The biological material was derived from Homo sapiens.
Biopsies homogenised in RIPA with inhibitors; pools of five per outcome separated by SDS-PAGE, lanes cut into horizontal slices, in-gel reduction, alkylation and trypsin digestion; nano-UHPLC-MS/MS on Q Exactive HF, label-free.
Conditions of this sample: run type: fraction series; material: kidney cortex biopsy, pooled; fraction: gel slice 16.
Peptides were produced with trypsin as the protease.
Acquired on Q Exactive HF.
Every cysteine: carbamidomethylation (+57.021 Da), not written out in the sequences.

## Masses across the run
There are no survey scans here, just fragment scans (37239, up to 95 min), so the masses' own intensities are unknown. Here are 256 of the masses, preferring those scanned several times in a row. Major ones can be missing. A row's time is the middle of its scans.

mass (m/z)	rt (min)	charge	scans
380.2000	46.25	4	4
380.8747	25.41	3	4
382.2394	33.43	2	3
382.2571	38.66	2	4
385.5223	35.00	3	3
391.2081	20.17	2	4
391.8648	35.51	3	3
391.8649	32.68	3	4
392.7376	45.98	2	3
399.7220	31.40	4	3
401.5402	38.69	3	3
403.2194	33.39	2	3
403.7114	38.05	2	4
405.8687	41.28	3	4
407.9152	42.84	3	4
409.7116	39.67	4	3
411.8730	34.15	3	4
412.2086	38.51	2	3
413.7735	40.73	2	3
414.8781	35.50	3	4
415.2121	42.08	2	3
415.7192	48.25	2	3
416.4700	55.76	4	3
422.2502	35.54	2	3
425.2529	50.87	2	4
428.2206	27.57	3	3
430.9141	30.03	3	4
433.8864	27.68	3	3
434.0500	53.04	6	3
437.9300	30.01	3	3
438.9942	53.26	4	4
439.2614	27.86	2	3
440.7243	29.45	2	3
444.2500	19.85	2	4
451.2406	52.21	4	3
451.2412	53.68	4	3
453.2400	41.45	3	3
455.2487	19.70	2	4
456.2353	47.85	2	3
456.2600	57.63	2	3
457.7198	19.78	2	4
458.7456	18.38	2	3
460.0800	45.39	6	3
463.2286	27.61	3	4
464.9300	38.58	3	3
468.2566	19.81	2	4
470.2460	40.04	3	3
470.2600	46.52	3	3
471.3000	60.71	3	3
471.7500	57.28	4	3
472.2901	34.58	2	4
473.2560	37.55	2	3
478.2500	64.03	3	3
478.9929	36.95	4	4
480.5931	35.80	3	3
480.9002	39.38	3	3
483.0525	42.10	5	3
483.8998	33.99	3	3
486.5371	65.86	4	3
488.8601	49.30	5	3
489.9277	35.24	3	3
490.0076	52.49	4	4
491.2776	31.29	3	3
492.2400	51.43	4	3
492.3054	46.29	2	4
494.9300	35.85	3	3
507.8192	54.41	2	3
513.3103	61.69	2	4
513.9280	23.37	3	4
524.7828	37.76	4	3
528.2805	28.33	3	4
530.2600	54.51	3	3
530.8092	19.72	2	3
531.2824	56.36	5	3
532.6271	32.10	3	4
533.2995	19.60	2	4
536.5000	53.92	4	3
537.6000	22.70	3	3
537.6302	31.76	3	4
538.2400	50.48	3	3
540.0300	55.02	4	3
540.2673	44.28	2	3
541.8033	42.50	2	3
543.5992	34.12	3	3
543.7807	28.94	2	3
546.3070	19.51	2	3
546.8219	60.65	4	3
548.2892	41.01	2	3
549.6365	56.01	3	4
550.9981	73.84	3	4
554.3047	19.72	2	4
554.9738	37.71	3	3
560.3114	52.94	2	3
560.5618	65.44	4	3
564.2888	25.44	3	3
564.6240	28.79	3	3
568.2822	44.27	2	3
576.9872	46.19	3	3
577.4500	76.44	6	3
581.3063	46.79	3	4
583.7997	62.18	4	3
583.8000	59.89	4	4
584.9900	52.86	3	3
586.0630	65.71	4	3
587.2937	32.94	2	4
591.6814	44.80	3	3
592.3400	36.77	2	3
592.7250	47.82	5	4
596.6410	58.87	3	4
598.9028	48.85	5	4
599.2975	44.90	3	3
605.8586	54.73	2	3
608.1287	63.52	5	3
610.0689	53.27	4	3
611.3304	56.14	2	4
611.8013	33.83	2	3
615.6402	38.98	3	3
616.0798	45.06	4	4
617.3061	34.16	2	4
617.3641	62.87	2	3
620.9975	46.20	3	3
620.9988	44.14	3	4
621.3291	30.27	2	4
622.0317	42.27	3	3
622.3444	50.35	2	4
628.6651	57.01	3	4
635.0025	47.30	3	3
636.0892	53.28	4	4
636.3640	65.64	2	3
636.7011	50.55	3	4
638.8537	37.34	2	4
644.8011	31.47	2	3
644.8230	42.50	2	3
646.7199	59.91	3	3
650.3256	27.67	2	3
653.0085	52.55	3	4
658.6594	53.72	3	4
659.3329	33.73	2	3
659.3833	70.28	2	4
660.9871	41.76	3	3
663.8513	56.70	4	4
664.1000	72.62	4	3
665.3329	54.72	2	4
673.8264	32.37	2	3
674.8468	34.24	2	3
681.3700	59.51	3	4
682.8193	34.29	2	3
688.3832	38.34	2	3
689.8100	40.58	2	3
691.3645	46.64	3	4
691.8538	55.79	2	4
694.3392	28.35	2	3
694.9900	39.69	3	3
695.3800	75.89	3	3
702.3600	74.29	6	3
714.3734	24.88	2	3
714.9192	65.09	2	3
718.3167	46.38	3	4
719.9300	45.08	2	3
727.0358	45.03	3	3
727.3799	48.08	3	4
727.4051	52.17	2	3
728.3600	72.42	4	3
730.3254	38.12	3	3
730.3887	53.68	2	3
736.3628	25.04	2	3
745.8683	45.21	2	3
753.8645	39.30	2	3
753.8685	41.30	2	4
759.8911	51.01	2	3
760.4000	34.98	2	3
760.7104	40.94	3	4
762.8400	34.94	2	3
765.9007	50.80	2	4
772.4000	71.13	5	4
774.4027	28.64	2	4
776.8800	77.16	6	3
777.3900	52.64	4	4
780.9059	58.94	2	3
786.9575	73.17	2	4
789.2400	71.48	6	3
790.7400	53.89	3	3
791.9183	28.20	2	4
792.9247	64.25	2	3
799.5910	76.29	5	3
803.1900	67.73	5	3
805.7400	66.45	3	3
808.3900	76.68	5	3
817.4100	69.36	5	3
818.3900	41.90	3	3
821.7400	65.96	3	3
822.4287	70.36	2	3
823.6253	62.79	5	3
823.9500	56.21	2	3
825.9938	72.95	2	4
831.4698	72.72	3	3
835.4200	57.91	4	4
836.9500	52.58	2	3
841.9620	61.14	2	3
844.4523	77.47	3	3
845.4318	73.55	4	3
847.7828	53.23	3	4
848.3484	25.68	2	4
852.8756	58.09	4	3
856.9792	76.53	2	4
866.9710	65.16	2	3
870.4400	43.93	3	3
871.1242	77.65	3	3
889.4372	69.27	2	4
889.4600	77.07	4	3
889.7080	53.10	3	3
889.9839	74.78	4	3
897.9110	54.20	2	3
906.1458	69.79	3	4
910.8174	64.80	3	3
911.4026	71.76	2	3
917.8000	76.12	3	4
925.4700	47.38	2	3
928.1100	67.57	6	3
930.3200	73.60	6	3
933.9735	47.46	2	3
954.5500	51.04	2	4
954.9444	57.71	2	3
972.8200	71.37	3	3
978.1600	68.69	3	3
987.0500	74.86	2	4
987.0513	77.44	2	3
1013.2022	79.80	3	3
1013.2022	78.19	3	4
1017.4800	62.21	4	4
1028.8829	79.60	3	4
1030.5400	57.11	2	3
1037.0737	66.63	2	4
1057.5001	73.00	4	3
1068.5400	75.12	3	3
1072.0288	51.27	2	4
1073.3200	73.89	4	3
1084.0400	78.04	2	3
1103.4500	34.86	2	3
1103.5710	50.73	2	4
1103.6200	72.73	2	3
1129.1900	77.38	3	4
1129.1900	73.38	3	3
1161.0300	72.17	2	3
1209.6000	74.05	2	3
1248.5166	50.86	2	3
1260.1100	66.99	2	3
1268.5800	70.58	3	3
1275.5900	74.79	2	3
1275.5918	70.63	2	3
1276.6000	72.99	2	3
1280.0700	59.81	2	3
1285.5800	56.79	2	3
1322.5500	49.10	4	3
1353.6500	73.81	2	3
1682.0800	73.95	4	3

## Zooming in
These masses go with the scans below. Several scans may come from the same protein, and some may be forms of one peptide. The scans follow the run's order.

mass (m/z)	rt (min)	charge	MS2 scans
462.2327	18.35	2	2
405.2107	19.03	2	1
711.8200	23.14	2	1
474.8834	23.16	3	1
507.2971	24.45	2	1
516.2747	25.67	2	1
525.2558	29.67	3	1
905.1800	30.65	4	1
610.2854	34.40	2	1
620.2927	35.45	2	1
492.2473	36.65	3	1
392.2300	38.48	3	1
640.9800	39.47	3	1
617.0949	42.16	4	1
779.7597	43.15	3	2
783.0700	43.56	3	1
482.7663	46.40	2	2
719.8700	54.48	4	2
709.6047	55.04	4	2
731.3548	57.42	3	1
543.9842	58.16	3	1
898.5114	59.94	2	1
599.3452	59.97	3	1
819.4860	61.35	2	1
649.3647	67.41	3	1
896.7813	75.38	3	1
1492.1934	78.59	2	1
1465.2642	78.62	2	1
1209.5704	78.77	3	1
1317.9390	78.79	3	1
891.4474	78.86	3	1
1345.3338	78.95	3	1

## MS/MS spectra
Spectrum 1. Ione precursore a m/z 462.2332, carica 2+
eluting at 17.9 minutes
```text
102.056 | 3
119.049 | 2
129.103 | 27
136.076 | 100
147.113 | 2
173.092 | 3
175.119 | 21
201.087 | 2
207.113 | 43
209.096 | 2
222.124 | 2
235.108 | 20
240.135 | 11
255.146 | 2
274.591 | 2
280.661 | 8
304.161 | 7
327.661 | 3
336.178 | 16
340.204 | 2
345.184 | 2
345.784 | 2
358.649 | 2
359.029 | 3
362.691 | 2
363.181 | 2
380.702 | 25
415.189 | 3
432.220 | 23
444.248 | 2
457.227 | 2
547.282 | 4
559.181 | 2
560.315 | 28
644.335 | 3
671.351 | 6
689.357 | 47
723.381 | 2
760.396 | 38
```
Best candidate: YAEKQER [near certain, 99%]
Peak annotations: 102.056 [Imm-E]; 136.076 [Imm-Y]; 173.092 [int. AE-28]; 175.119 [y(1)]; 201.087 [int. AE]; 207.113 [a(2)]; 235.108 [b(2)]; 280.661 [y(4)^2]; 304.161 [y(2)]; 336.178 [y(5)-18^2]; 345.184 [y(5)^2]; 380.702 [y(6)^2]; 415.189 [y(3)-17]; 432.220 [y(3)]; 560.315 [y(4)]; 671.351 [y(5)-18]; 689.357 [y(5)]; 760.396 [y(6)]

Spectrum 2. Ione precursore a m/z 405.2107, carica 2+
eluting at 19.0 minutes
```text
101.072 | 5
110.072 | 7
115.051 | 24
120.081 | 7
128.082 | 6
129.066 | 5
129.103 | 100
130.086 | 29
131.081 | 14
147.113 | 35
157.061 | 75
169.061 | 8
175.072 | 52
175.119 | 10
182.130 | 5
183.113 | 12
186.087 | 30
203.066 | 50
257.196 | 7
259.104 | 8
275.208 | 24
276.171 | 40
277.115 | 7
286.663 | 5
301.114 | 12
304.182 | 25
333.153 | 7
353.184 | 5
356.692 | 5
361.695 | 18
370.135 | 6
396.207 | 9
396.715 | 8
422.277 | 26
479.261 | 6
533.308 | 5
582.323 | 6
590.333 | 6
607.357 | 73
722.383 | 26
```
Best candidate: SDGQFKK [near certain, 99%]
Peak annotations: 101.072 [Imm-Q]; 120.081 [Imm-F]; 129.103 [y(1)-18]; 130.086 [y(1)-17]; 147.113 [y(1)]; 175.072 [a(2)]; 186.087 [int. GQ]; 203.066 [b(2)]; 257.196 [y(2)-18]; 275.208 [y(2)]; 276.171 [int. FK]; 301.114 [int. DGQ]; 304.182 [y(5)^2]; 333.153 [int. GQF]; 353.184 [y(6)-17^2]; 361.695 [y(6)^2]; 370.135 [b(4)-18]; 396.207 [parent-18^2]; 422.277 [y(3)]; 533.308 [y(4)-17]; 590.333 [y(5)-17]; 607.357 [y(5)]; 722.383 [y(6)]

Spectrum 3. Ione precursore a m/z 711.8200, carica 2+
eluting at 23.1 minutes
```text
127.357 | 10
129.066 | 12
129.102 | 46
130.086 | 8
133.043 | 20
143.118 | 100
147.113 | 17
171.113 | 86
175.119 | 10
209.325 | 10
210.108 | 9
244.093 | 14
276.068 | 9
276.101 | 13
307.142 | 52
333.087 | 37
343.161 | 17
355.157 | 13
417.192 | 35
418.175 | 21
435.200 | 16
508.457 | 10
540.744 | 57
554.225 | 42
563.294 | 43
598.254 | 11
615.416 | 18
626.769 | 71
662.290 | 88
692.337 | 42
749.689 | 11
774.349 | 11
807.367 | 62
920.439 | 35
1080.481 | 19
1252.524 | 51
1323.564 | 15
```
Best candidate: VAGDCLDEKQCK [near certain, 99%]
Peak annotations: 129.066 [int. AG]; 129.102 [y(1)-18]; 130.086 [y(1)-17]; 133.043 [Imm-C(cam)]; 143.118 [a(2)]; 147.113 [y(1)]; 171.113 [b(2)]; 244.093 [int. AGD]; 307.142 [y(2)]; 333.087 [int. GDC]; 343.161 [b(4)]; 417.192 [y(3)-18]; 418.175 [y(3)-17]; 435.200 [y(3)]; 540.744 [y(8)^2]; 563.294 [y(4)]; 598.254 [y(9)^2]; 626.769 [y(10)^2]; 662.290 [y(11)^2]; 692.337 [y(5)]; 807.367 [y(6)]; 920.439 [y(7)]; 1080.481 [y(8)]; 1252.524 [y(10)]; 1323.564 [y(11)]

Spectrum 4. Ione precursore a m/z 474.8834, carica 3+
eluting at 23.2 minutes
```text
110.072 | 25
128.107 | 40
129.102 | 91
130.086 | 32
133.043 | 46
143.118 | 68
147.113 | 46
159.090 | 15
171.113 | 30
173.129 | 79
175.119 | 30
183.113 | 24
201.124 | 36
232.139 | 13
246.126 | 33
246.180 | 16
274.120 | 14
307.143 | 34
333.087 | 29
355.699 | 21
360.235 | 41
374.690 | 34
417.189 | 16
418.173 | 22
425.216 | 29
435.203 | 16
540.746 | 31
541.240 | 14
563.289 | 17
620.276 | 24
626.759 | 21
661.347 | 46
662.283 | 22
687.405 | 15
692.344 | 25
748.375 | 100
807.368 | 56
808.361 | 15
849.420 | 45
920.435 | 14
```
The same neutral mass as scan 3, in a different charge state and at about the same time. The peaks in common include scan 3's y(2), y(3), y(4), y(5), y(6), y(8)^2, y(10)^2 and y(11)^2.
Best candidate: VAGDCLDEKQCK [near certain, 99%]
Peak annotations: 129.102 [y(1)-18]; 130.086 [y(1)-17]; 133.043 [Imm-C(cam)]; 143.118 [a(2)]; 147.113 [y(1)]; 171.113 [b(2)]; 307.143 [y(2)]; 333.087 [int. GDC]; 417.189 [y(3)-18]; 418.173 [y(3)-17]; 435.203 [y(3)]; 540.746 [y(8)^2]; 563.289 [y(4)]; 626.759 [y(10)^2]; 662.283 [y(11)^2]; 692.344 [y(5)]; 807.368 [y(6)]

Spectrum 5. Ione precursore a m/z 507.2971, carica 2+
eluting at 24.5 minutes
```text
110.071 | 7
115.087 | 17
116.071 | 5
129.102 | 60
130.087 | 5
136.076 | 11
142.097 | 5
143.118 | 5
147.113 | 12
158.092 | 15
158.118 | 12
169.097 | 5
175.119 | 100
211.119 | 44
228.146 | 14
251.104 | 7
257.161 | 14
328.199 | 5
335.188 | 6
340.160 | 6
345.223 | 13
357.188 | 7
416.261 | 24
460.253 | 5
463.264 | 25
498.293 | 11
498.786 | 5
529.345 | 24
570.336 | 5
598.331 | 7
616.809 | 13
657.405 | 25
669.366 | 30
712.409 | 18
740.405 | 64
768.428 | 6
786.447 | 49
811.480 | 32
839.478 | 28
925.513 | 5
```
Best candidate: AREQLAAVR [near certain, 99%]
Peak annotations: 158.092 [y(1)-17]; 175.119 [y(1)]; 211.119 [b(2)-17]; 228.146 [b(2)]; 257.161 [y(2)-17]; 328.199 [y(3)-17]; 335.188 [b(6)^2]; 340.160 [b(3)-17]; 345.223 [y(3)]; 357.188 [b(3)]; 416.261 [y(4)]; 463.264 [y(8)-17^2]; 498.293 [parent-18^2]; 498.786 [parent-17^2]; 529.345 [y(5)]; 570.336 [a(5)]; 598.331 [b(5)]; 657.405 [y(6)]; 669.366 [b(6)]; 712.409 [a(7)]; 740.405 [b(7)]; 786.447 [y(7)]; 811.480 [a(8)]; 839.478 [b(8)]; 925.513 [y(8)-17]

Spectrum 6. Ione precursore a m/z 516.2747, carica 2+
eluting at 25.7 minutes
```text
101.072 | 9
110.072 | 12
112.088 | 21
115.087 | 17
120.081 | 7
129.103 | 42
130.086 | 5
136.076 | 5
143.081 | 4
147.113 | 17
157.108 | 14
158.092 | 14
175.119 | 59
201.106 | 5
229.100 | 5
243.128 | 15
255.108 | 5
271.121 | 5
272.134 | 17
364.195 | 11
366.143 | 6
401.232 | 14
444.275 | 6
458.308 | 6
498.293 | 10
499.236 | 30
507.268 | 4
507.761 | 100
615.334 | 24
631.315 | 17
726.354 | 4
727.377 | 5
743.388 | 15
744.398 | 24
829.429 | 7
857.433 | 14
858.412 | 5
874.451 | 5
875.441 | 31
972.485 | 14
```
Best candidate: RMIDVQNR [near certain, 99%]
Peak annotations: 101.072 [Imm-Q]; 112.088 [Imm-R-17]; 157.108 [y(1)-18]; 158.092 [y(1)-17]; 175.119 [y(1)]; 271.121 [b(2)-17]; 272.134 [y(2)-17]; 364.195 [y(6)-17^2]; 401.232 [b(3)]; 499.236 [b(4)-17]; 507.268 [parent-18^2]; 507.761 [parent-17^2]; 615.334 [b(5)]; 631.315 [y(5)]; 726.354 [b(6)-17]; 727.377 [y(6)-17]; 743.388 [b(6)]; 744.398 [y(6)]; 857.433 [b(7)]; 858.412 [y(7)-17]; 875.441 [y(7)]

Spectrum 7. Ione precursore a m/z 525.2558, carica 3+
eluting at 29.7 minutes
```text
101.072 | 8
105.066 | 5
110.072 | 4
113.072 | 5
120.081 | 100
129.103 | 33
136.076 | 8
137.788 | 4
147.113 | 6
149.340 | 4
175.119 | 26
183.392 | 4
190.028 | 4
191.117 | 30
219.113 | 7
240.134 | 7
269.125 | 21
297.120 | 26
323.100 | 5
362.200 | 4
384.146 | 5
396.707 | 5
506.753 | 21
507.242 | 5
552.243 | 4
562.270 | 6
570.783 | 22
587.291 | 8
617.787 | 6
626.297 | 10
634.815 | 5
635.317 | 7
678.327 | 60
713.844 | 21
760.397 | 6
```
Best candidate: FASQQGMTAYGTRR [near certain, 99%]
Peak annotations: 101.072 [Imm-Q]; 120.081 [Imm-F]; 136.076 [Imm-Y]; 175.119 [y(1)]; 191.117 [a(2)]; 219.113 [b(2)]; 362.200 [y(6)^2]; 506.753 [y(9)^2]; 562.270 [b(5)]; 570.783 [y(10)^2]; 626.297 [y(11)-17^2]; 634.815 [y(11)^2]; 635.317 [y(5)-17]; 678.327 [y(12)^2]; 713.844 [y(13)^2]

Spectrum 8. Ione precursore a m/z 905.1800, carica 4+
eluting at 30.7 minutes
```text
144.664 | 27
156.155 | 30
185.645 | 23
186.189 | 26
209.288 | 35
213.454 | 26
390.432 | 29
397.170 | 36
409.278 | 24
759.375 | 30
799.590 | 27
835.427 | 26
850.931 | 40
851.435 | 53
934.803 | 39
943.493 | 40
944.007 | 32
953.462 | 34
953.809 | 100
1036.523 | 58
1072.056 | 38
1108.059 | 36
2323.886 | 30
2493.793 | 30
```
Best candidate: EPTSSEQGGLEGSGSAAGEGKPALSEEERQEQTKR via the M+1 peak [toss-up, 55%] / something unlisted [toss-up, 45%]
Peak annotations: 397.170 [b(4)-18]; 850.931 [y(14)^2]; 851.435 [y(14)^2+i]; 943.493 [y(16)^2]; 953.462 [y(28)^3]; 1036.523 [y(18)^2]; 1072.056 [y(19)^2]

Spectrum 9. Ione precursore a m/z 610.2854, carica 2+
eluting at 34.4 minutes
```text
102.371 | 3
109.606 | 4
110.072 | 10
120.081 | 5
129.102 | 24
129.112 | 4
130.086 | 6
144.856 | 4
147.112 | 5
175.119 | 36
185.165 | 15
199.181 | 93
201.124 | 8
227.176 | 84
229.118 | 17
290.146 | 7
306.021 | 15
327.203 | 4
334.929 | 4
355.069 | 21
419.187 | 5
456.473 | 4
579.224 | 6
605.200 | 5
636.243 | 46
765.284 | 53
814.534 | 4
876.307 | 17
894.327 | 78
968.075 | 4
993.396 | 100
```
Best candidate: LLVEEGCEDR [near certain, 99%]
Peak annotations: 129.112 [Imm-R]; 175.119 [y(1)]; 199.181 [a(2)]; 201.124 [int. VE-28]; 227.176 [b(2)]; 229.118 [int. VE]; 290.146 [y(2)]; 419.187 [y(3)]; 579.224 [y(4)]; 636.243 [y(5)]; 765.284 [y(6)]; 894.327 [y(7)]; 993.396 [y(8)]

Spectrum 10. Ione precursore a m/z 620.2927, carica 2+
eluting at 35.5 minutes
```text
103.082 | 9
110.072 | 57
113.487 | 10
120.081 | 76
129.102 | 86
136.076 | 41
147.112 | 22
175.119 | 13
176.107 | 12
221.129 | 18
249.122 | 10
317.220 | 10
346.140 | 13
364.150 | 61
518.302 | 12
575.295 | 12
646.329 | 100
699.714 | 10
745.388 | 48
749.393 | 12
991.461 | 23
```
Best candidate: FTDMVATANNR [near certain, 99%]
Peak annotations: 120.081 [Imm-F]; 175.119 [y(1)]; 221.129 [a(2)]; 249.122 [b(2)]; 346.140 [b(3)-18]; 364.150 [b(3)]; 575.295 [y(5)]; 646.329 [y(6)]; 745.388 [y(7)]; 991.461 [y(9)]

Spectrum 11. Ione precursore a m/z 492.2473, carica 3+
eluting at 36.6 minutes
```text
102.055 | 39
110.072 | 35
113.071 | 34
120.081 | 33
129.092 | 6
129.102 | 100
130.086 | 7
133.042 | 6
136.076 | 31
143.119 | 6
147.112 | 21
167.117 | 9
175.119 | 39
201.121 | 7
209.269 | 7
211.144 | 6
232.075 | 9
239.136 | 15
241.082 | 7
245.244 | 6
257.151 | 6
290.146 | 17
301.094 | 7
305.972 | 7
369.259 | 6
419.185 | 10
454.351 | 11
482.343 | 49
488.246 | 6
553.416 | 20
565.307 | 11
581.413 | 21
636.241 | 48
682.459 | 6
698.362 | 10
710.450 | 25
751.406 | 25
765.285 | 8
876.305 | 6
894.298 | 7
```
Relative to scan 9, the neutral mass is about 255.16 Da heavier. The peaks in common include scan 9's y(1), y(2), y(3), y(5) and y(6). Moved by the same mass: that scan's b(2) to 482.343 (b(4) here).
Best candidate: VRLLVEEGCEDR [near certain, 99%]
Peak annotations: 102.055 [Imm-E]; 120.081 [b(2)-17^2]; 133.042 [Imm-C(cam)]; 175.119 [y(1)]; 290.146 [y(2)]; 369.259 [b(3)]; 419.185 [y(3)]; 454.351 [a(4)]; 482.343 [b(4)]; 553.416 [a(5)]; 581.413 [b(5)]; 636.241 [y(5)]; 682.459 [a(6)]; 710.450 [b(6)]; 765.285 [y(6)]; 876.305 [y(7)-18]

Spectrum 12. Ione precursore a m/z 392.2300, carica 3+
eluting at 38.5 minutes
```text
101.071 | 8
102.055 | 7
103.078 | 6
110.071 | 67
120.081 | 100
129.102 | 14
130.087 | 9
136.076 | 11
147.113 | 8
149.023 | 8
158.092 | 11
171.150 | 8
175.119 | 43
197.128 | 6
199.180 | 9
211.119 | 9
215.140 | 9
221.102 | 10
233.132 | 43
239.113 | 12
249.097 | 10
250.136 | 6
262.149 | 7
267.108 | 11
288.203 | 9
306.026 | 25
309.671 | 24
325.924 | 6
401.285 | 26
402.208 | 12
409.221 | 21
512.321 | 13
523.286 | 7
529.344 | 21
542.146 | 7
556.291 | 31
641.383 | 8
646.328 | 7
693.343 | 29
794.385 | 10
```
Best candidate: SSRAPFQIIR [near certain, 99%]
Peak annotations: 101.071 [Imm-Q]; 120.081 [Imm-F]; 158.092 [y(1)-17]; 175.119 [y(1)]; 250.136 [b(5)^2]; 288.203 [y(2)]; 401.285 [y(3)]; 402.208 [b(4)]; 512.321 [y(4)-17]; 529.344 [y(4)]; 646.328 [b(6)]

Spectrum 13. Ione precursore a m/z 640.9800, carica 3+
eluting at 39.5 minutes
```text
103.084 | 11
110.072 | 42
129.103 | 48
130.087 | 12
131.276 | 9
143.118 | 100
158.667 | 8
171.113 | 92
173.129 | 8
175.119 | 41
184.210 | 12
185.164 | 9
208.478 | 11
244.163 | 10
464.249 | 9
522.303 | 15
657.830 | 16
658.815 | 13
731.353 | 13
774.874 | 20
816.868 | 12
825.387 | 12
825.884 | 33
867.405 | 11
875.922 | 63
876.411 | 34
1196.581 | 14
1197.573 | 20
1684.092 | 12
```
Best candidate: AVSDSFGPGEWDDRKVR [very likely, 90%]
Peak annotations: 143.118 [a(2)]; 171.113 [b(2)]; 175.119 [y(1)]; 657.830 [y(11)^2]; 731.353 [y(12)^2]; 774.874 [y(13)^2]; 867.405 [y(15)-17^2]; 875.922 [y(15)^2]

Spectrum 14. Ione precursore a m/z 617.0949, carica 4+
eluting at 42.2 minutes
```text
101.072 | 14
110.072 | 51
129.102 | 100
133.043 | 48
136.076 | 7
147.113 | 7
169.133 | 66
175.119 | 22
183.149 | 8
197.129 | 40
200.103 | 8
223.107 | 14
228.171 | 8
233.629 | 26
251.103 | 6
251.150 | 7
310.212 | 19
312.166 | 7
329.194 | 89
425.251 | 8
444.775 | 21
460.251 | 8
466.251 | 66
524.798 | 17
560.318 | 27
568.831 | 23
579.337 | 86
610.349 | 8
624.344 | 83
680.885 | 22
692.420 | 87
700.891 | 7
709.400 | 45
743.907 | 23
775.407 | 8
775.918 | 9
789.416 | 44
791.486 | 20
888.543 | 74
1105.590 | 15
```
Best candidate: KVLQATAHAQAQLGCPVIIHPGR [near certain, 99%]
Peak annotations: 101.072 [Imm-Q]; 110.072 [Imm-H]; 133.043 [Imm-C(cam)]; 169.133 [int. PV-28]; 175.119 [y(1)]; 197.129 [int. PV]; 200.103 [int. QA]; 228.171 [b(2)]; 233.629 [y(4)^2]; 251.150 [int. IH]; 310.212 [int. PVI]; 312.166 [y(3)-17]; 329.194 [y(3)]; 425.251 [b(8)^2]; 444.775 [y(8)^2]; 466.251 [y(4)]; 524.798 [b(10)^2]; 560.318 [b(11)^2]; 579.337 [y(5)]; 624.344 [b(12)^2]; 680.885 [b(13)^2]; 692.420 [y(6)]; 700.891 [b(14)-17^2]; 709.400 [b(14)^2]; 789.416 [b(15)^2]; 791.486 [y(7)]; 888.543 [y(8)]; 1105.590 [y(10)]

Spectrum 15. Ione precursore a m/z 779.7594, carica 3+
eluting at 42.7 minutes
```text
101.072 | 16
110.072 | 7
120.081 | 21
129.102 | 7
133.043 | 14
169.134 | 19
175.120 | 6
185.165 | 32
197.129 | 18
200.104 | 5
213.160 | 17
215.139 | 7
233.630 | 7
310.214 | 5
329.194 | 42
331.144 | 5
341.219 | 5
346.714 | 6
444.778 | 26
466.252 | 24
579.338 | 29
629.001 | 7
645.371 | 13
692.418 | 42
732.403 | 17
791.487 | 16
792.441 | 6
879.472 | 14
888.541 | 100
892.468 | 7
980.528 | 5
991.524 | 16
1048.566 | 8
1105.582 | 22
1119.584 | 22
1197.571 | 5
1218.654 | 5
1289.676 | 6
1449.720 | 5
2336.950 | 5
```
Compared with scan 14, the neutral mass is about 128.09 Da lighter. Shared peaks include that scan's y(4), y(4)^2, y(5), y(6), y(7), y(8), y(8)^2 and y(10).
Best candidate: VLQATAHAQAQLGCPVIIHPGR [near certain, 99%]
Peak annotations: 101.072 [Imm-Q]; 110.072 [Imm-H]; 133.043 [Imm-C(cam)]; 169.134 [int. PV-28]; 175.120 [y(1)]; 185.165 [a(2)]; 197.129 [int. PV]; 200.104 [int. QA]; 213.160 [b(2)]; 233.630 [y(4)^2]; 310.214 [int. PVI]; 329.194 [y(3)]; 331.144 [int. LGC]; 341.219 [b(3)]; 346.714 [y(6)^2]; 444.778 [y(8)^2]; 466.252 [y(4)]; 579.338 [y(5)]; 692.418 [y(6)]; 791.487 [y(7)]; 792.441 [b(8)]; 888.541 [y(8)]; 991.524 [b(10)]; 1048.566 [y(9)]; 1105.582 [y(10)]; 1119.584 [b(11)]; 1218.654 [y(11)]; 1289.676 [b(13)]; 1449.720 [b(14)]

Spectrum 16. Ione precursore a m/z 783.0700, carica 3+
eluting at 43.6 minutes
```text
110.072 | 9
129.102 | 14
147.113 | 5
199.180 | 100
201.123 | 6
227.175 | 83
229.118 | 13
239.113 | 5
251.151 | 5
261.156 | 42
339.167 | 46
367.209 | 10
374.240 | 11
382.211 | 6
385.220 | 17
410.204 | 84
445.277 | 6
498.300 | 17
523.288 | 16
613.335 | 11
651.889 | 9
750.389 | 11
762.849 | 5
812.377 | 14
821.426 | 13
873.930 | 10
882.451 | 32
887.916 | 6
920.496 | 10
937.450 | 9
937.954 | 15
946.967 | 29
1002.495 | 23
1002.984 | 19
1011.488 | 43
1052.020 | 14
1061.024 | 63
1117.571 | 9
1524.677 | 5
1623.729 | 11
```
Best candidate: LLVEEGCEDRILVAHDIHTK [very likely, 90%]
Peak annotations: 110.072 [Imm-H]; 129.102 [y(1)-18]; 147.113 [y(1)]; 199.180 [a(2)]; 201.123 [int. VE-28]; 227.175 [b(2)]; 229.118 [int. VE]; 239.113 [int. HT]; 251.151 [int. IH]; 367.209 [y(3)-18]; 385.220 [y(3)]; 498.300 [y(4)]; 613.335 [y(5)]; 651.889 [y(11)^2]; 750.389 [y(6)]; 821.426 [y(7)]; 873.930 [y(15)-17^2]; 882.451 [y(15)^2]; 920.496 [y(8)]; 937.954 [y(16)-18^2]; 946.967 [y(16)^2]; 1002.984 [y(17)-17^2]; 1011.488 [y(17)^2]; 1052.020 [y(18)-18^2]; 1061.024 [y(18)^2]; 1117.571 [y(19)^2]

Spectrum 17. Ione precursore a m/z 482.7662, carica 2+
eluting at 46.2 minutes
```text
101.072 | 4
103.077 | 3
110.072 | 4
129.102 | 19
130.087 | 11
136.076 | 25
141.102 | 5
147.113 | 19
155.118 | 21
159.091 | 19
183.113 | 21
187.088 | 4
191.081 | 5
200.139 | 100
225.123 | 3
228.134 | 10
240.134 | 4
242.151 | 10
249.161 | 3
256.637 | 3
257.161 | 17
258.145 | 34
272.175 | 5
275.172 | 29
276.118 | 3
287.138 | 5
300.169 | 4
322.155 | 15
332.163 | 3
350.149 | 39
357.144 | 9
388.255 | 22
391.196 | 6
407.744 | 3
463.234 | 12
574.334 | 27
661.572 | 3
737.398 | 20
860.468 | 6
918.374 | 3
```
Best candidate: NLYWIQK [near certain, 99%]
Peak annotations: 101.072 [Imm-Q]; 129.102 [y(1)-18]; 130.087 [y(1)-17]; 136.076 [Imm-Y]; 147.113 [y(1)]; 159.091 [Imm-W]; 200.139 [a(2)]; 228.134 [b(2)]; 242.151 [int. IQ]; 257.161 [y(2)-18]; 258.145 [y(2)-17]; 272.175 [int. WI-28]; 275.172 [y(2)]; 300.169 [int. WI]; 322.155 [int. YW-28]; 350.149 [int. YW]; 388.255 [y(3)]; 391.196 [b(3)]; 463.234 [int. LYW]; 574.334 [y(4)]; 737.398 [y(5)]

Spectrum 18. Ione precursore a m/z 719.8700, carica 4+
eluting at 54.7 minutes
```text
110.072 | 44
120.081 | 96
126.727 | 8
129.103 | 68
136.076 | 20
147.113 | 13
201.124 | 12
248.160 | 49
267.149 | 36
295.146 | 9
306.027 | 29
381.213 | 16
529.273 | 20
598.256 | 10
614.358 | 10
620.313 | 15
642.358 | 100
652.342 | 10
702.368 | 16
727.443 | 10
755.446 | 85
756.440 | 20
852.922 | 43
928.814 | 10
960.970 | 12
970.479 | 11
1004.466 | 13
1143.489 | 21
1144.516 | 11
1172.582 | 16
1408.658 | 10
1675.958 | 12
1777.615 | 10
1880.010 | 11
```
Best candidate: GRESVLIISTDPAHNISDAFDQKFSK via the M+1 peak [very likely, 90%]
Peak annotations: 110.072 [Imm-H]; 120.081 [Imm-F]; 129.103 [y(1)-18]; 147.113 [y(1)]; 201.124 [int. IS]; 381.213 [y(3)]; 529.273 [b(5)]; 620.313 [int. PAHNIS]; 642.358 [b(6)]; 727.443 [a(7)]; 755.446 [b(7)]; 852.922 [y(15)^2]; 1004.466 [y(18)^2]

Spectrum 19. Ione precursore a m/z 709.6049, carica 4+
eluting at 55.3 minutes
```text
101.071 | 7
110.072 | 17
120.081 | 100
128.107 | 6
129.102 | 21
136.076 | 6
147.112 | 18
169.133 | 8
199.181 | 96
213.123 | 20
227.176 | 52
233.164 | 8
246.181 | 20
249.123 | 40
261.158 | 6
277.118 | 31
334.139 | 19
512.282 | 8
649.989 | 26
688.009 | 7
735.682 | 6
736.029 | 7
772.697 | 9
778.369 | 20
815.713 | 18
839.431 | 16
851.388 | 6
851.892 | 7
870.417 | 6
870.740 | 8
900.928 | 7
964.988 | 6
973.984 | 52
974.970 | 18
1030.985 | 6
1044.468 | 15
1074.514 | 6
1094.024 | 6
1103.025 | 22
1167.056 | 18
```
Best candidate: LLFEGAGSNPGDKTLEDRFFEHEVK [very likely, 90%]
Peak annotations: 110.072 [Imm-H]; 120.081 [Imm-F]; 129.102 [y(1)-18]; 147.112 [y(1)]; 199.181 [a(2)]; 227.176 [b(2)]; 233.164 [int. LF-28]; 246.181 [y(2)]; 249.123 [int. FE-28]; 261.158 [int. LF]; 277.118 [int. FE]; 334.139 [int. FEG]; 512.282 [y(4)]; 735.682 [y(19)^3]; 778.369 [y(21)^3]; 839.431 [y(13)^2]; 870.417 [y(23)^3]; 964.988 [y(16)-18^2]; 973.984 [y(16)^2]; 1030.985 [y(17)^2]; 1074.514 [y(18)^2]; 1094.024 [y(19)-18^2]; 1103.025 [y(19)^2]; 1167.056 [y(21)^2]

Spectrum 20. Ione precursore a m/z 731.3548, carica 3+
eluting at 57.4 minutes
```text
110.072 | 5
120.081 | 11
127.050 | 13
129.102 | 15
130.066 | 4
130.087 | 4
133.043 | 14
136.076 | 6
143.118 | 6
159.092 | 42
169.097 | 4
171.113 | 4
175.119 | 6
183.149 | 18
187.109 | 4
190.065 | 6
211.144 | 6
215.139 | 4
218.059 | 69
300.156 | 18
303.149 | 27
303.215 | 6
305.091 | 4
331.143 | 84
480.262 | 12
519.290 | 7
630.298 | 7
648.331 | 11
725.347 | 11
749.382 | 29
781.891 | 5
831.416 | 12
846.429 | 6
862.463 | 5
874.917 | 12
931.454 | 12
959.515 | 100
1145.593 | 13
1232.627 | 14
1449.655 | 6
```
Best candidate: CGIIGEIGCSWPLTESERK [near certain, 99%]
Peak annotations: 129.102 [y(1)-18]; 130.087 [y(1)-17]; 133.043 [a(1)]; 143.118 [int. GI-28]; 159.092 [Imm-W]; 171.113 [int. GI]; 183.149 [int. PL-28]; 190.065 [a(2)]; 211.144 [int. PL]; 215.139 [int. LT]; 218.059 [b(2)]; 300.156 [int. IGE]; 303.149 [a(3)]; 303.215 [y(2)]; 305.091 [int. GCS]; 331.143 [b(3)]; 480.262 [y(8)^2]; 519.290 [y(4)]; 630.298 [b(6)]; 648.331 [y(5)]; 725.347 [y(12)^2]; 749.382 [y(6)]; 781.891 [y(13)^2]; 862.463 [y(7)]; 874.917 [y(15)^2]; 931.454 [y(16)^2]; 959.515 [y(8)]; 1145.593 [y(9)]; 1232.627 [y(10)]

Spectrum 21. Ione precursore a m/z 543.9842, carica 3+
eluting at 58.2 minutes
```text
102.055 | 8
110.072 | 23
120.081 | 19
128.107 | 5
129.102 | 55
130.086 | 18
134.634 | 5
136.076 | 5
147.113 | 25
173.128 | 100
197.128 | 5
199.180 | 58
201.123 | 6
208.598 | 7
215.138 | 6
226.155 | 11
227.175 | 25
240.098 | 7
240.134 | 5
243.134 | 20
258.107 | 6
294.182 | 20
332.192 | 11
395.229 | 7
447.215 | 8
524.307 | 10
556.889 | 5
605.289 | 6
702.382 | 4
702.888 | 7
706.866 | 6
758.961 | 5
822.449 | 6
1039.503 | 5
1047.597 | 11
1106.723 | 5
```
Best candidate: ILIENPKQWLTFK [near certain, 99%]
Peak annotations: 102.055 [Imm-E]; 120.081 [Imm-F]; 129.102 [y(1)-18]; 130.086 [y(1)-17]; 147.113 [y(1)]; 199.180 [a(2)]; 227.175 [b(2)]; 294.182 [y(2)]; 395.229 [y(3)]; 524.307 [y(8)^2]; 702.382 [y(11)^2]; 702.888 [y(11)^2+i]; 822.449 [y(6)]; 1047.597 [y(8)]

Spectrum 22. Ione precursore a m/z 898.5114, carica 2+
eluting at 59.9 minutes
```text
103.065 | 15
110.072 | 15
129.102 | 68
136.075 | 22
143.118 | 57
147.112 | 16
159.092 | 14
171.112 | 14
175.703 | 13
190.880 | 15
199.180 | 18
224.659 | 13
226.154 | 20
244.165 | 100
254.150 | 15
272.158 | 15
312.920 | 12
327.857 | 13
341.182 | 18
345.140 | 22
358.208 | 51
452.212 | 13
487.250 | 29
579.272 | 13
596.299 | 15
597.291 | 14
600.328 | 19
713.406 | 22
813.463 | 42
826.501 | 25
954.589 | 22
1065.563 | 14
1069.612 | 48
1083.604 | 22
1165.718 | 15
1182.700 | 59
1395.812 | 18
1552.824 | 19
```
Best candidate: GITENVLDKILIENPK [near certain, 99%]
Peak annotations: 129.102 [y(1)-18]; 143.118 [a(2)]; 147.112 [y(1)]; 171.112 [b(2)]; 226.154 [y(2)-18]; 244.165 [y(2)]; 254.150 [b(3)-18]; 272.158 [b(3)]; 341.182 [y(3)-17]; 345.140 [int. TEN]; 358.208 [y(3)]; 487.250 [y(4)]; 596.299 [b(6)-18]; 597.291 [b(6)-17]; 600.328 [y(5)]; 713.406 [y(6)]; 813.463 [y(14)^2]; 826.501 [y(7)]; 954.589 [y(8)]; 1069.612 [y(9)]; 1083.604 [b(10)]; 1182.700 [y(10)]; 1395.812 [y(12)]

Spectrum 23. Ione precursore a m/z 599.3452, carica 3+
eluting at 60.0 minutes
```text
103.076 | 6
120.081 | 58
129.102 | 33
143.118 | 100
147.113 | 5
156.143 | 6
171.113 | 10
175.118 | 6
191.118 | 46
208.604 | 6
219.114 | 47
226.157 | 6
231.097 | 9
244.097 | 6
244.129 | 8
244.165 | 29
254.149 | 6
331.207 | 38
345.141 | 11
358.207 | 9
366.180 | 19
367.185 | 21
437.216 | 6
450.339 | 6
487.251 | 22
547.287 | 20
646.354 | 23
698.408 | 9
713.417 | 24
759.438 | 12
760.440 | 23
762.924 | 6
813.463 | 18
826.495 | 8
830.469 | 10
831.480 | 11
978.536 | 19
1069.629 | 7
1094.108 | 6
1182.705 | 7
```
Same neutral mass as scan 22, in a different charge state and at about the same time. Recurring here: scan 22's y(2), y(3), y(4), y(6), y(7), y(9), y(10) and y(14)^2.
Best candidate: GITENVLDKILIENPK [near certain, 99%]
Peak annotations: 129.102 [y(1)-18]; 143.118 [a(2)]; 147.113 [y(1)]; 171.113 [b(2)]; 244.129 [y(4)^2]; 244.165 [y(2)]; 254.149 [b(3)-18]; 345.141 [int. TEN]; 358.207 [y(3)]; 487.251 [y(4)]; 698.408 [y(12)^2]; 713.417 [y(6)]; 762.924 [y(13)^2]; 813.463 [y(14)^2]; 826.495 [y(7)]; 1069.629 [y(9)]; 1182.705 [y(10)]

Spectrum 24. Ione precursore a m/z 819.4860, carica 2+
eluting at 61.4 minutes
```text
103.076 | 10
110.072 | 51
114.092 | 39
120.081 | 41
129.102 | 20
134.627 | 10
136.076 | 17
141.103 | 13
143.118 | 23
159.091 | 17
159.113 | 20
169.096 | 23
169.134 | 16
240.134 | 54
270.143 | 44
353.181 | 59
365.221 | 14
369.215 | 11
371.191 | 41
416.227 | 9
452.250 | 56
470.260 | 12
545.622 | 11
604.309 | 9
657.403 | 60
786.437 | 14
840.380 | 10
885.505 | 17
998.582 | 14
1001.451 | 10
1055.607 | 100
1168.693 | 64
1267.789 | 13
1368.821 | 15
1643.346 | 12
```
Best candidate: [Acetyl]-VQTVLGLVEPSKLGR [very likely, 85%] / something unlisted [long shot, 15%]
Peak annotations: 114.092 [a(1)]; 270.143 [b(2)]; 353.181 [b(3)-18]; 371.191 [b(3)]; 452.250 [b(4)-18]; 470.260 [b(4)]; 657.403 [y(6)]; 786.437 [y(7)]; 885.505 [y(8)]; 998.582 [y(9)]; 1055.607 [y(10)]; 1168.693 [y(11)]; 1267.789 [y(12)]; 1368.821 [y(13)]

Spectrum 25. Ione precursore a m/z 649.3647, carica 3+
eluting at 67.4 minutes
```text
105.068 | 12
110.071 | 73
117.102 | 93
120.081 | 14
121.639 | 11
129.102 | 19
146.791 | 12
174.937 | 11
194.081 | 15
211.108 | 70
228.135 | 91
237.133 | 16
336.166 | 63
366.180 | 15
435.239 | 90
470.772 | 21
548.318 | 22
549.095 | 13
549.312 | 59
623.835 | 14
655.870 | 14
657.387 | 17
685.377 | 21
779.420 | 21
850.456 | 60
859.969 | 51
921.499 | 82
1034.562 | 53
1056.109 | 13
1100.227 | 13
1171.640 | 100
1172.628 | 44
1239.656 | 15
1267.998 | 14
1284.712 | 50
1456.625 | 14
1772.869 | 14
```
Best candidate: VQPTHVIHLAAMVGGLFR [very likely, 90%]
Peak annotations: 110.071 [Imm-H]; 120.081 [Imm-F]; 211.108 [b(2)-17]; 228.135 [b(2)]; 237.133 [int. HV]; 336.166 [int. PTH]; 548.318 [int. PTHVI]; 549.312 [y(5)]; 685.377 [int. PTHVIH]; 779.420 [y(7)]; 850.456 [y(8)]; 859.969 [y(16)^2]; 921.499 [y(9)]; 1034.562 [y(10)]; 1171.640 [y(11)]; 1284.712 [y(12)]

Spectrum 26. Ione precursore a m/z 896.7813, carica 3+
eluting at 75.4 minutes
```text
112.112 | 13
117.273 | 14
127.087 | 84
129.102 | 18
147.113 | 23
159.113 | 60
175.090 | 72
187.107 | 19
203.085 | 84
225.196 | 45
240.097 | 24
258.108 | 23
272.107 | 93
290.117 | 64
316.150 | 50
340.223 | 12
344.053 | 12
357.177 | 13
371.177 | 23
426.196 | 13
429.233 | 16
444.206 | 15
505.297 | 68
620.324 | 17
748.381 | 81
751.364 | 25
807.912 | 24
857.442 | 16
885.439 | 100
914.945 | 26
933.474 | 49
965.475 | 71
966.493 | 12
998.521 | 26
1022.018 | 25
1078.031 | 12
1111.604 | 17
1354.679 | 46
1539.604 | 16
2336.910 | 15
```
Best candidate: AMSVEQLTDVLM[Oxidation]NEILHGADGTSIK [near certain, 99%]
Peak annotations: 129.102 [y(1)-18]; 147.113 [y(1)]; 159.113 [int. SV-28]; 175.090 [a(2)]; 187.107 [int. SV]; 203.085 [b(2)]; 240.097 [int. EQ-18]; 258.108 [int. EQ]; 272.107 [b(3)-18]; 290.117 [b(3)]; 316.150 [int. SVE]; 357.177 [int. VEQ]; 371.177 [b(4)-18]; 429.233 [int. LTDV]; 444.206 [int. SVEQ]; 505.297 [y(5)]; 620.324 [y(6)]; 748.381 [y(8)]; 751.364 [y(14)^2]; 807.912 [y(15)^2]; 857.442 [y(16)^2]; 885.439 [y(9)]; 914.945 [y(17)^2]; 933.474 [y(18)-64^2]; 965.475 [y(18)^2]; 998.521 [y(10)]; 1022.018 [y(19)^2]; 1111.604 [y(11)]; 1354.679 [y(13)]

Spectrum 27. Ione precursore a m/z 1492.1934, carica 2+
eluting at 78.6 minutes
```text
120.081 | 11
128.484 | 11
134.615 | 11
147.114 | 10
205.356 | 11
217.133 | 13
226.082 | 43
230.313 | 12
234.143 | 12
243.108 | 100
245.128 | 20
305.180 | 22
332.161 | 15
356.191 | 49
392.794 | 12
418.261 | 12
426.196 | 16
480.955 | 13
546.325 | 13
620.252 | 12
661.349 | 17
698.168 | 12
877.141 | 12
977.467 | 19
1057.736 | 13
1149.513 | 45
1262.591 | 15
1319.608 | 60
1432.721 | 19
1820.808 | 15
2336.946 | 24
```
Best candidate: NQISPFISQMCNMLGLGDMNADQLASK [near certain, 99%]
Peak annotations: 120.081 [Imm-F]; 147.114 [y(1)]; 217.133 [int. PF-28]; 226.082 [b(2)-17]; 234.143 [y(2)]; 243.108 [b(2)]; 245.128 [int. PF]; 305.180 [y(3)]; 332.161 [int. SPF]; 356.191 [b(3)]; 418.261 [y(4)]; 426.196 [b(4)-17]; 546.325 [y(5)]; 661.349 [y(6)]; 977.467 [y(9)]; 1149.513 [y(11)]; 1262.591 [y(12)]; 1319.608 [y(13)]; 1432.721 [y(14)]; 1820.808 [y(17)-17]

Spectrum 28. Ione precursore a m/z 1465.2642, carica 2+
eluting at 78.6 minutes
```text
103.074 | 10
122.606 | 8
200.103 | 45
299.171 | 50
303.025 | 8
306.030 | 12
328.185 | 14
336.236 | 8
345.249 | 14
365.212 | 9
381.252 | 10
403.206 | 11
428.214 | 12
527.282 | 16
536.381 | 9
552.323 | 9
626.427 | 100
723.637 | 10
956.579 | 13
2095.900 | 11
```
Best candidate: AQVIDLQAEGYWEELLDTTQPAIVVK [toss-up, 60%] / something unlisted [toss-up, 40%]
Peak annotations: 200.103 [b(2)]; 299.171 [b(3)]; 328.185 [int. VID]; 345.249 [y(3)]; 381.252 [int. PAIV]; 428.214 [int. DLQA]; 527.282 [b(5)]; 626.427 [y(6)]; 956.579 [y(9)]

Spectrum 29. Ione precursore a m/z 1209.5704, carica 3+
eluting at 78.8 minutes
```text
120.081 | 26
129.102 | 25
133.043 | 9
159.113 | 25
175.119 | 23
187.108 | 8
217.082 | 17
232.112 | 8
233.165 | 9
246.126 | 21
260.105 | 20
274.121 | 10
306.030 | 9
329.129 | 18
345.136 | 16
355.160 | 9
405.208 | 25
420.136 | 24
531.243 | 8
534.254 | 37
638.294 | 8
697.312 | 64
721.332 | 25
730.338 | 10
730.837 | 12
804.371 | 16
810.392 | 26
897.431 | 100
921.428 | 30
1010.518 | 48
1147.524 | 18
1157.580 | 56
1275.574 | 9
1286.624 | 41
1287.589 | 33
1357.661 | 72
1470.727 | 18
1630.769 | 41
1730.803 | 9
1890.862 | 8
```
Best candidate: SVSEQFKDPEQTTFICVCIAEFLSLYETER [near certain, 99%]
Peak annotations: 120.081 [Imm-F]; 133.043 [Imm-C(cam)]; 159.113 [a(2)]; 175.119 [y(1)]; 187.108 [b(2)]; 217.082 [int. SE]; 232.112 [int. CV-28]; 246.126 [int. IC-28]; 260.105 [int. CV]; 274.121 [int. IC]; 345.136 [int. SEQ]; 355.160 [int. PEQ]; 405.208 [y(3)]; 420.136 [int. CVC]; 531.243 [b(5)]; 534.254 [y(4)]; 638.294 [b(11)^2]; 697.312 [y(5)]; 730.338 [b(13)-18^2]; 730.837 [b(13)-17^2]; 804.371 [b(14)-17^2]; 810.392 [y(6)]; 897.431 [y(7)]; 921.428 [b(8)]; 1010.518 [y(8)]; 1147.524 [b(10)]; 1157.580 [y(9)]; 1275.574 [b(11)]; 1286.624 [y(10)]; 1357.661 [y(11)]; 1470.727 [y(12)]; 1630.769 [y(13)]

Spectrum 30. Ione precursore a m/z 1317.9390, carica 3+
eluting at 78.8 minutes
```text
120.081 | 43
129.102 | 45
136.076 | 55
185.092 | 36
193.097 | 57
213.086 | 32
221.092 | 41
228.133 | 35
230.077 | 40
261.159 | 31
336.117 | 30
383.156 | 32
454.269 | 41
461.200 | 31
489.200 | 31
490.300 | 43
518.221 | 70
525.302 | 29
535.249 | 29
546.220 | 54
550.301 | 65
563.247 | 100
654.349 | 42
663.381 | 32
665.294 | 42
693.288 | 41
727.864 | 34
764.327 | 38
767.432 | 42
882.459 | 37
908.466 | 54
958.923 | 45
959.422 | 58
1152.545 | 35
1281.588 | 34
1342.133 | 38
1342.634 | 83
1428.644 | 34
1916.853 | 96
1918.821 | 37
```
Best candidate: GYDNLFAMEIDPSLGVAELPDEFFEEDNMLSMGKK [very likely, 90%]
Peak annotations: 120.081 [Imm-F]; 129.102 [y(1)-18]; 136.076 [Imm-Y]; 185.092 [int. PS]; 193.097 [a(2)]; 213.086 [int. DP]; 221.092 [b(2)]; 228.133 [int. NL]; 230.077 [int. DN]; 261.159 [int. LF]; 336.117 [b(3)]; 454.269 [int. PSLGV]; 489.200 [int. MEID]; 525.302 [int. PSLGVA]; 535.249 [a(5)]; 546.220 [b(5)-17]; 550.301 [y(5)]; 563.247 [b(5)]; 663.381 [y(6)]; 693.288 [b(6)-17]; 764.327 [b(7)-17]; 908.466 [y(8)]; 958.923 [y(16)^2]; 959.422 [y(16)^2+i]; 1152.545 [y(10)]; 1281.588 [y(11)]; 1342.133 [y(24)^2]; 1342.634 [y(24)^2+i]; 1428.644 [y(12)]; 1916.853 [y(16)]

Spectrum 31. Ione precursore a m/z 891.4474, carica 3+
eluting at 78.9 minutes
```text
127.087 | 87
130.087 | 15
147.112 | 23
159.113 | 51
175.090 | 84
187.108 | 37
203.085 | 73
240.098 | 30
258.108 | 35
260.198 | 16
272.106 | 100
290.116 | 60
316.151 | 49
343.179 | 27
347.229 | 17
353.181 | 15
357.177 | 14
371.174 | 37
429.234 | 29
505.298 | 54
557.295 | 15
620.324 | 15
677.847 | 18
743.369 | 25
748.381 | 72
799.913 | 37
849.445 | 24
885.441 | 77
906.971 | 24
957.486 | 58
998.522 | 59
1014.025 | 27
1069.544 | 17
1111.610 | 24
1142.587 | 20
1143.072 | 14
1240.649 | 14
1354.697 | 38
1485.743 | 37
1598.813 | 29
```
Compared with scan 26, this peptide measures about 16.00 Da lighter. Shared peaks include that scan's y(1), y(5), y(6), y(8), y(9), y(10), y(11) and y(13). Shifted by that mass, divided by the ion's charge: scan 26's y(14)^2 to 743.369, y(15)^2 to 799.913, y(16)^2 to 849.445, y(18)^2 to 957.486, y(19)^2 to 1014.025.
Best candidate: AMSVEQLTDVLMNEILHGADGTSIK [near certain, 99%]
Peak annotations: 130.087 [y(1)-17]; 147.112 [y(1)]; 159.113 [int. SV-28]; 175.090 [a(2)]; 187.108 [int. SV]; 203.085 [b(2)]; 240.098 [int. EQ-18]; 258.108 [int. EQ]; 260.198 [y(2)]; 272.106 [b(3)-18]; 290.116 [b(3)]; 316.151 [int. SVE]; 347.229 [y(3)]; 357.177 [int. VEQ]; 371.174 [b(4)-18]; 429.234 [int. LTDV]; 505.298 [y(5)]; 620.324 [y(6)]; 677.847 [y(13)^2]; 743.369 [y(14)^2]; 748.381 [y(8)]; 799.913 [y(15)^2]; 849.445 [y(16)^2]; 885.441 [y(9)]; 957.486 [y(18)^2]; 998.522 [y(10)]; 1014.025 [y(19)^2]; 1069.544 [y(20)-17^2]; 1111.610 [y(11)]; 1142.587 [y(21)^2]; 1240.649 [y(12)]; 1354.697 [y(13)]; 1485.743 [y(14)]; 1598.813 [y(15)]

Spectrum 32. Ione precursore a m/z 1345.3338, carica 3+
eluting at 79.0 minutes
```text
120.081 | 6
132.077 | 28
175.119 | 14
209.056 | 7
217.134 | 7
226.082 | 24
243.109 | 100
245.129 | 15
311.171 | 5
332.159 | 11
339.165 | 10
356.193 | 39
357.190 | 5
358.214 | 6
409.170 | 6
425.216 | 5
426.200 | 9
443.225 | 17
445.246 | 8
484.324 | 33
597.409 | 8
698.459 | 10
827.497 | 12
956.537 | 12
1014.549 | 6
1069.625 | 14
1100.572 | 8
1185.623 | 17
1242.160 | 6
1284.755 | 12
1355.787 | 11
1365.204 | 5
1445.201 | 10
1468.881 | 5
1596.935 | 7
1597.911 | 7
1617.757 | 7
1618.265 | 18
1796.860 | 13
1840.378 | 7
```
Compared with scan 27, the neutral mass is about 1050.61 Da heavier. Shared peaks include that scan's b(2) and b(3). Shifted by that mass: that scan's y(2) to 1284.755 (y(11) here), y(3) to 1355.787 (y(12) here), y(4) to 1468.881 (y(13) here), y(5) to 1596.935 (y(14) here).
Best candidate: NQISPFISQMCNMLGLGDMNADQLASKLEETLPVIR [near certain, 99%]
Peak annotations: 120.081 [Imm-F]; 175.119 [y(1)]; 217.134 [int. PF-28]; 226.082 [b(2)-17]; 243.109 [b(2)]; 245.129 [int. PF]; 332.159 [int. SPF]; 339.165 [b(3)-17]; 356.193 [b(3)]; 358.214 [int. PFI]; 425.216 [b(4)-18]; 426.200 [b(4)-17]; 443.225 [b(4)]; 445.246 [int. ISPF]; 484.324 [y(4)]; 597.409 [y(5)]; 698.459 [y(6)]; 827.497 [y(7)]; 956.537 [y(8)]; 1014.549 [y(18)^2]; 1069.625 [y(9)]; 1100.572 [y(20)^2]; 1185.623 [y(22)^2]; 1242.160 [y(23)^2]; 1284.755 [y(11)]; 1355.787 [y(12)]; 1468.881 [y(13)]; 1596.935 [y(14)]

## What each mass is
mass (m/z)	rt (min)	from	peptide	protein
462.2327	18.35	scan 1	YAEKQER	CNN1
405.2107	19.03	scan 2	SDGQFKK	GFUS
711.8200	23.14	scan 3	VAGDCLDEKQCK	LRRC59
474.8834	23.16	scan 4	VAGDCLDEKQCK	LRRC59
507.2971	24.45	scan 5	AREQLAAVR	UBXN1
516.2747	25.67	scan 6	RMIDVQNR	GFUS
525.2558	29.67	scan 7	FASQQGMTAYGTRR	CNN1
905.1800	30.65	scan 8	EPTSSEQGGLEGSGSAAGEGKPALSEEERQEQTKR via the M+1 peak (uncertain)	UBXN1, if the peptide is right
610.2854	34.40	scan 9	LLVEEGCEDR	PTER
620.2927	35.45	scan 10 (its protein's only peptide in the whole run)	FTDMVATANNR	CHIT1 (rests on one peptide)
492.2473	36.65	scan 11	VRLLVEEGCEDR	PTER
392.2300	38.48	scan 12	SSRAPFQIIR	PTER
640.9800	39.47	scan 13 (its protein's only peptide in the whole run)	AVSDSFGPGEWDDRKVR	TMBIM1 (rests on one peptide)
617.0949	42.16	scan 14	KVLQATAHAQAQLGCPVIIHPGR	PTER
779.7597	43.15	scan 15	VLQATAHAQAQLGCPVIIHPGR	PTER
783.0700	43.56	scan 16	LLVEEGCEDRILVAHDIHTK	PTER
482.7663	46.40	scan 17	NLYWIQK	PTER
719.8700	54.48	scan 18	GRESVLIISTDPAHNISDAFDQKFSK via the M+1 peak	GET3
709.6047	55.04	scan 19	LLFEGAGSNPGDKTLEDRFFEHEVK	ATP6V0D1
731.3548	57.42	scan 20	CGIIGEIGCSWPLTESERK	PTER
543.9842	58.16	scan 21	ILIENPKQWLTFK	PTER
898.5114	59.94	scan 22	GITENVLDKILIENPK	PTER
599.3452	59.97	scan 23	GITENVLDKILIENPK	PTER
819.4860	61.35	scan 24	[Acetyl]-VQTVLGLVEPSKLGR	PTER
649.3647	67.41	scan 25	VQPTHVIHLAAMVGGLFR	GFUS
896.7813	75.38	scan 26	AMSVEQLTDVLM[Oxidation]NEILHGADGTSIK	PTER
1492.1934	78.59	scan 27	NQISPFISQMCNMLGLGDMNADQLASK	GET3
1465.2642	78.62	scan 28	AQVIDLQAEGYWEELLDTTQPAIVVK (uncertain)	FBXO2, if the peptide is right
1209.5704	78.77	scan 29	SVSEQFKDPEQTTFICVCIAEFLSLYETER	GET3
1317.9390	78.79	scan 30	GYDNLFAMEIDPSLGVAELPDEFFEEDNMLSMGKK	GET3
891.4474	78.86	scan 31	AMSVEQLTDVLMNEILHGADGTSIK	PTER
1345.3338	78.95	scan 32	NQISPFISQMCNMLGLGDMNADQLASKLEETLPVIR	GET3

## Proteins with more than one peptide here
- Scans 1 and 7: 2 peptides of Calponin-1 (CNN1, P51911). These scans cover residues 144-150 and 173-186 of its 297 residues.
- Scans 2, 6 and 25: 3 peptides of GDP-L-fucose synthase (GFUS, Q13630). These scans cover residues 61-78, 148-155 and 276-282 of its 321 residues.
- Scans 9, 11, 12, 14, 15, 16, 17, 20, 21, 22, 23, 24, 26 and 31: 12 peptides of N-acetyltaurine hydrolase (PTER, Q96BW5). These scans cover residues 8-22, 56-62, 139-214, 281-302 and 328-349 of its 349 residues.
- Scans 18, 27, 29, 30 and 32: 5 peptides of ATPase GET3 (GET3, O43681). These scans cover residues 64-89, 96-130 and 195-260 of its 348 residues.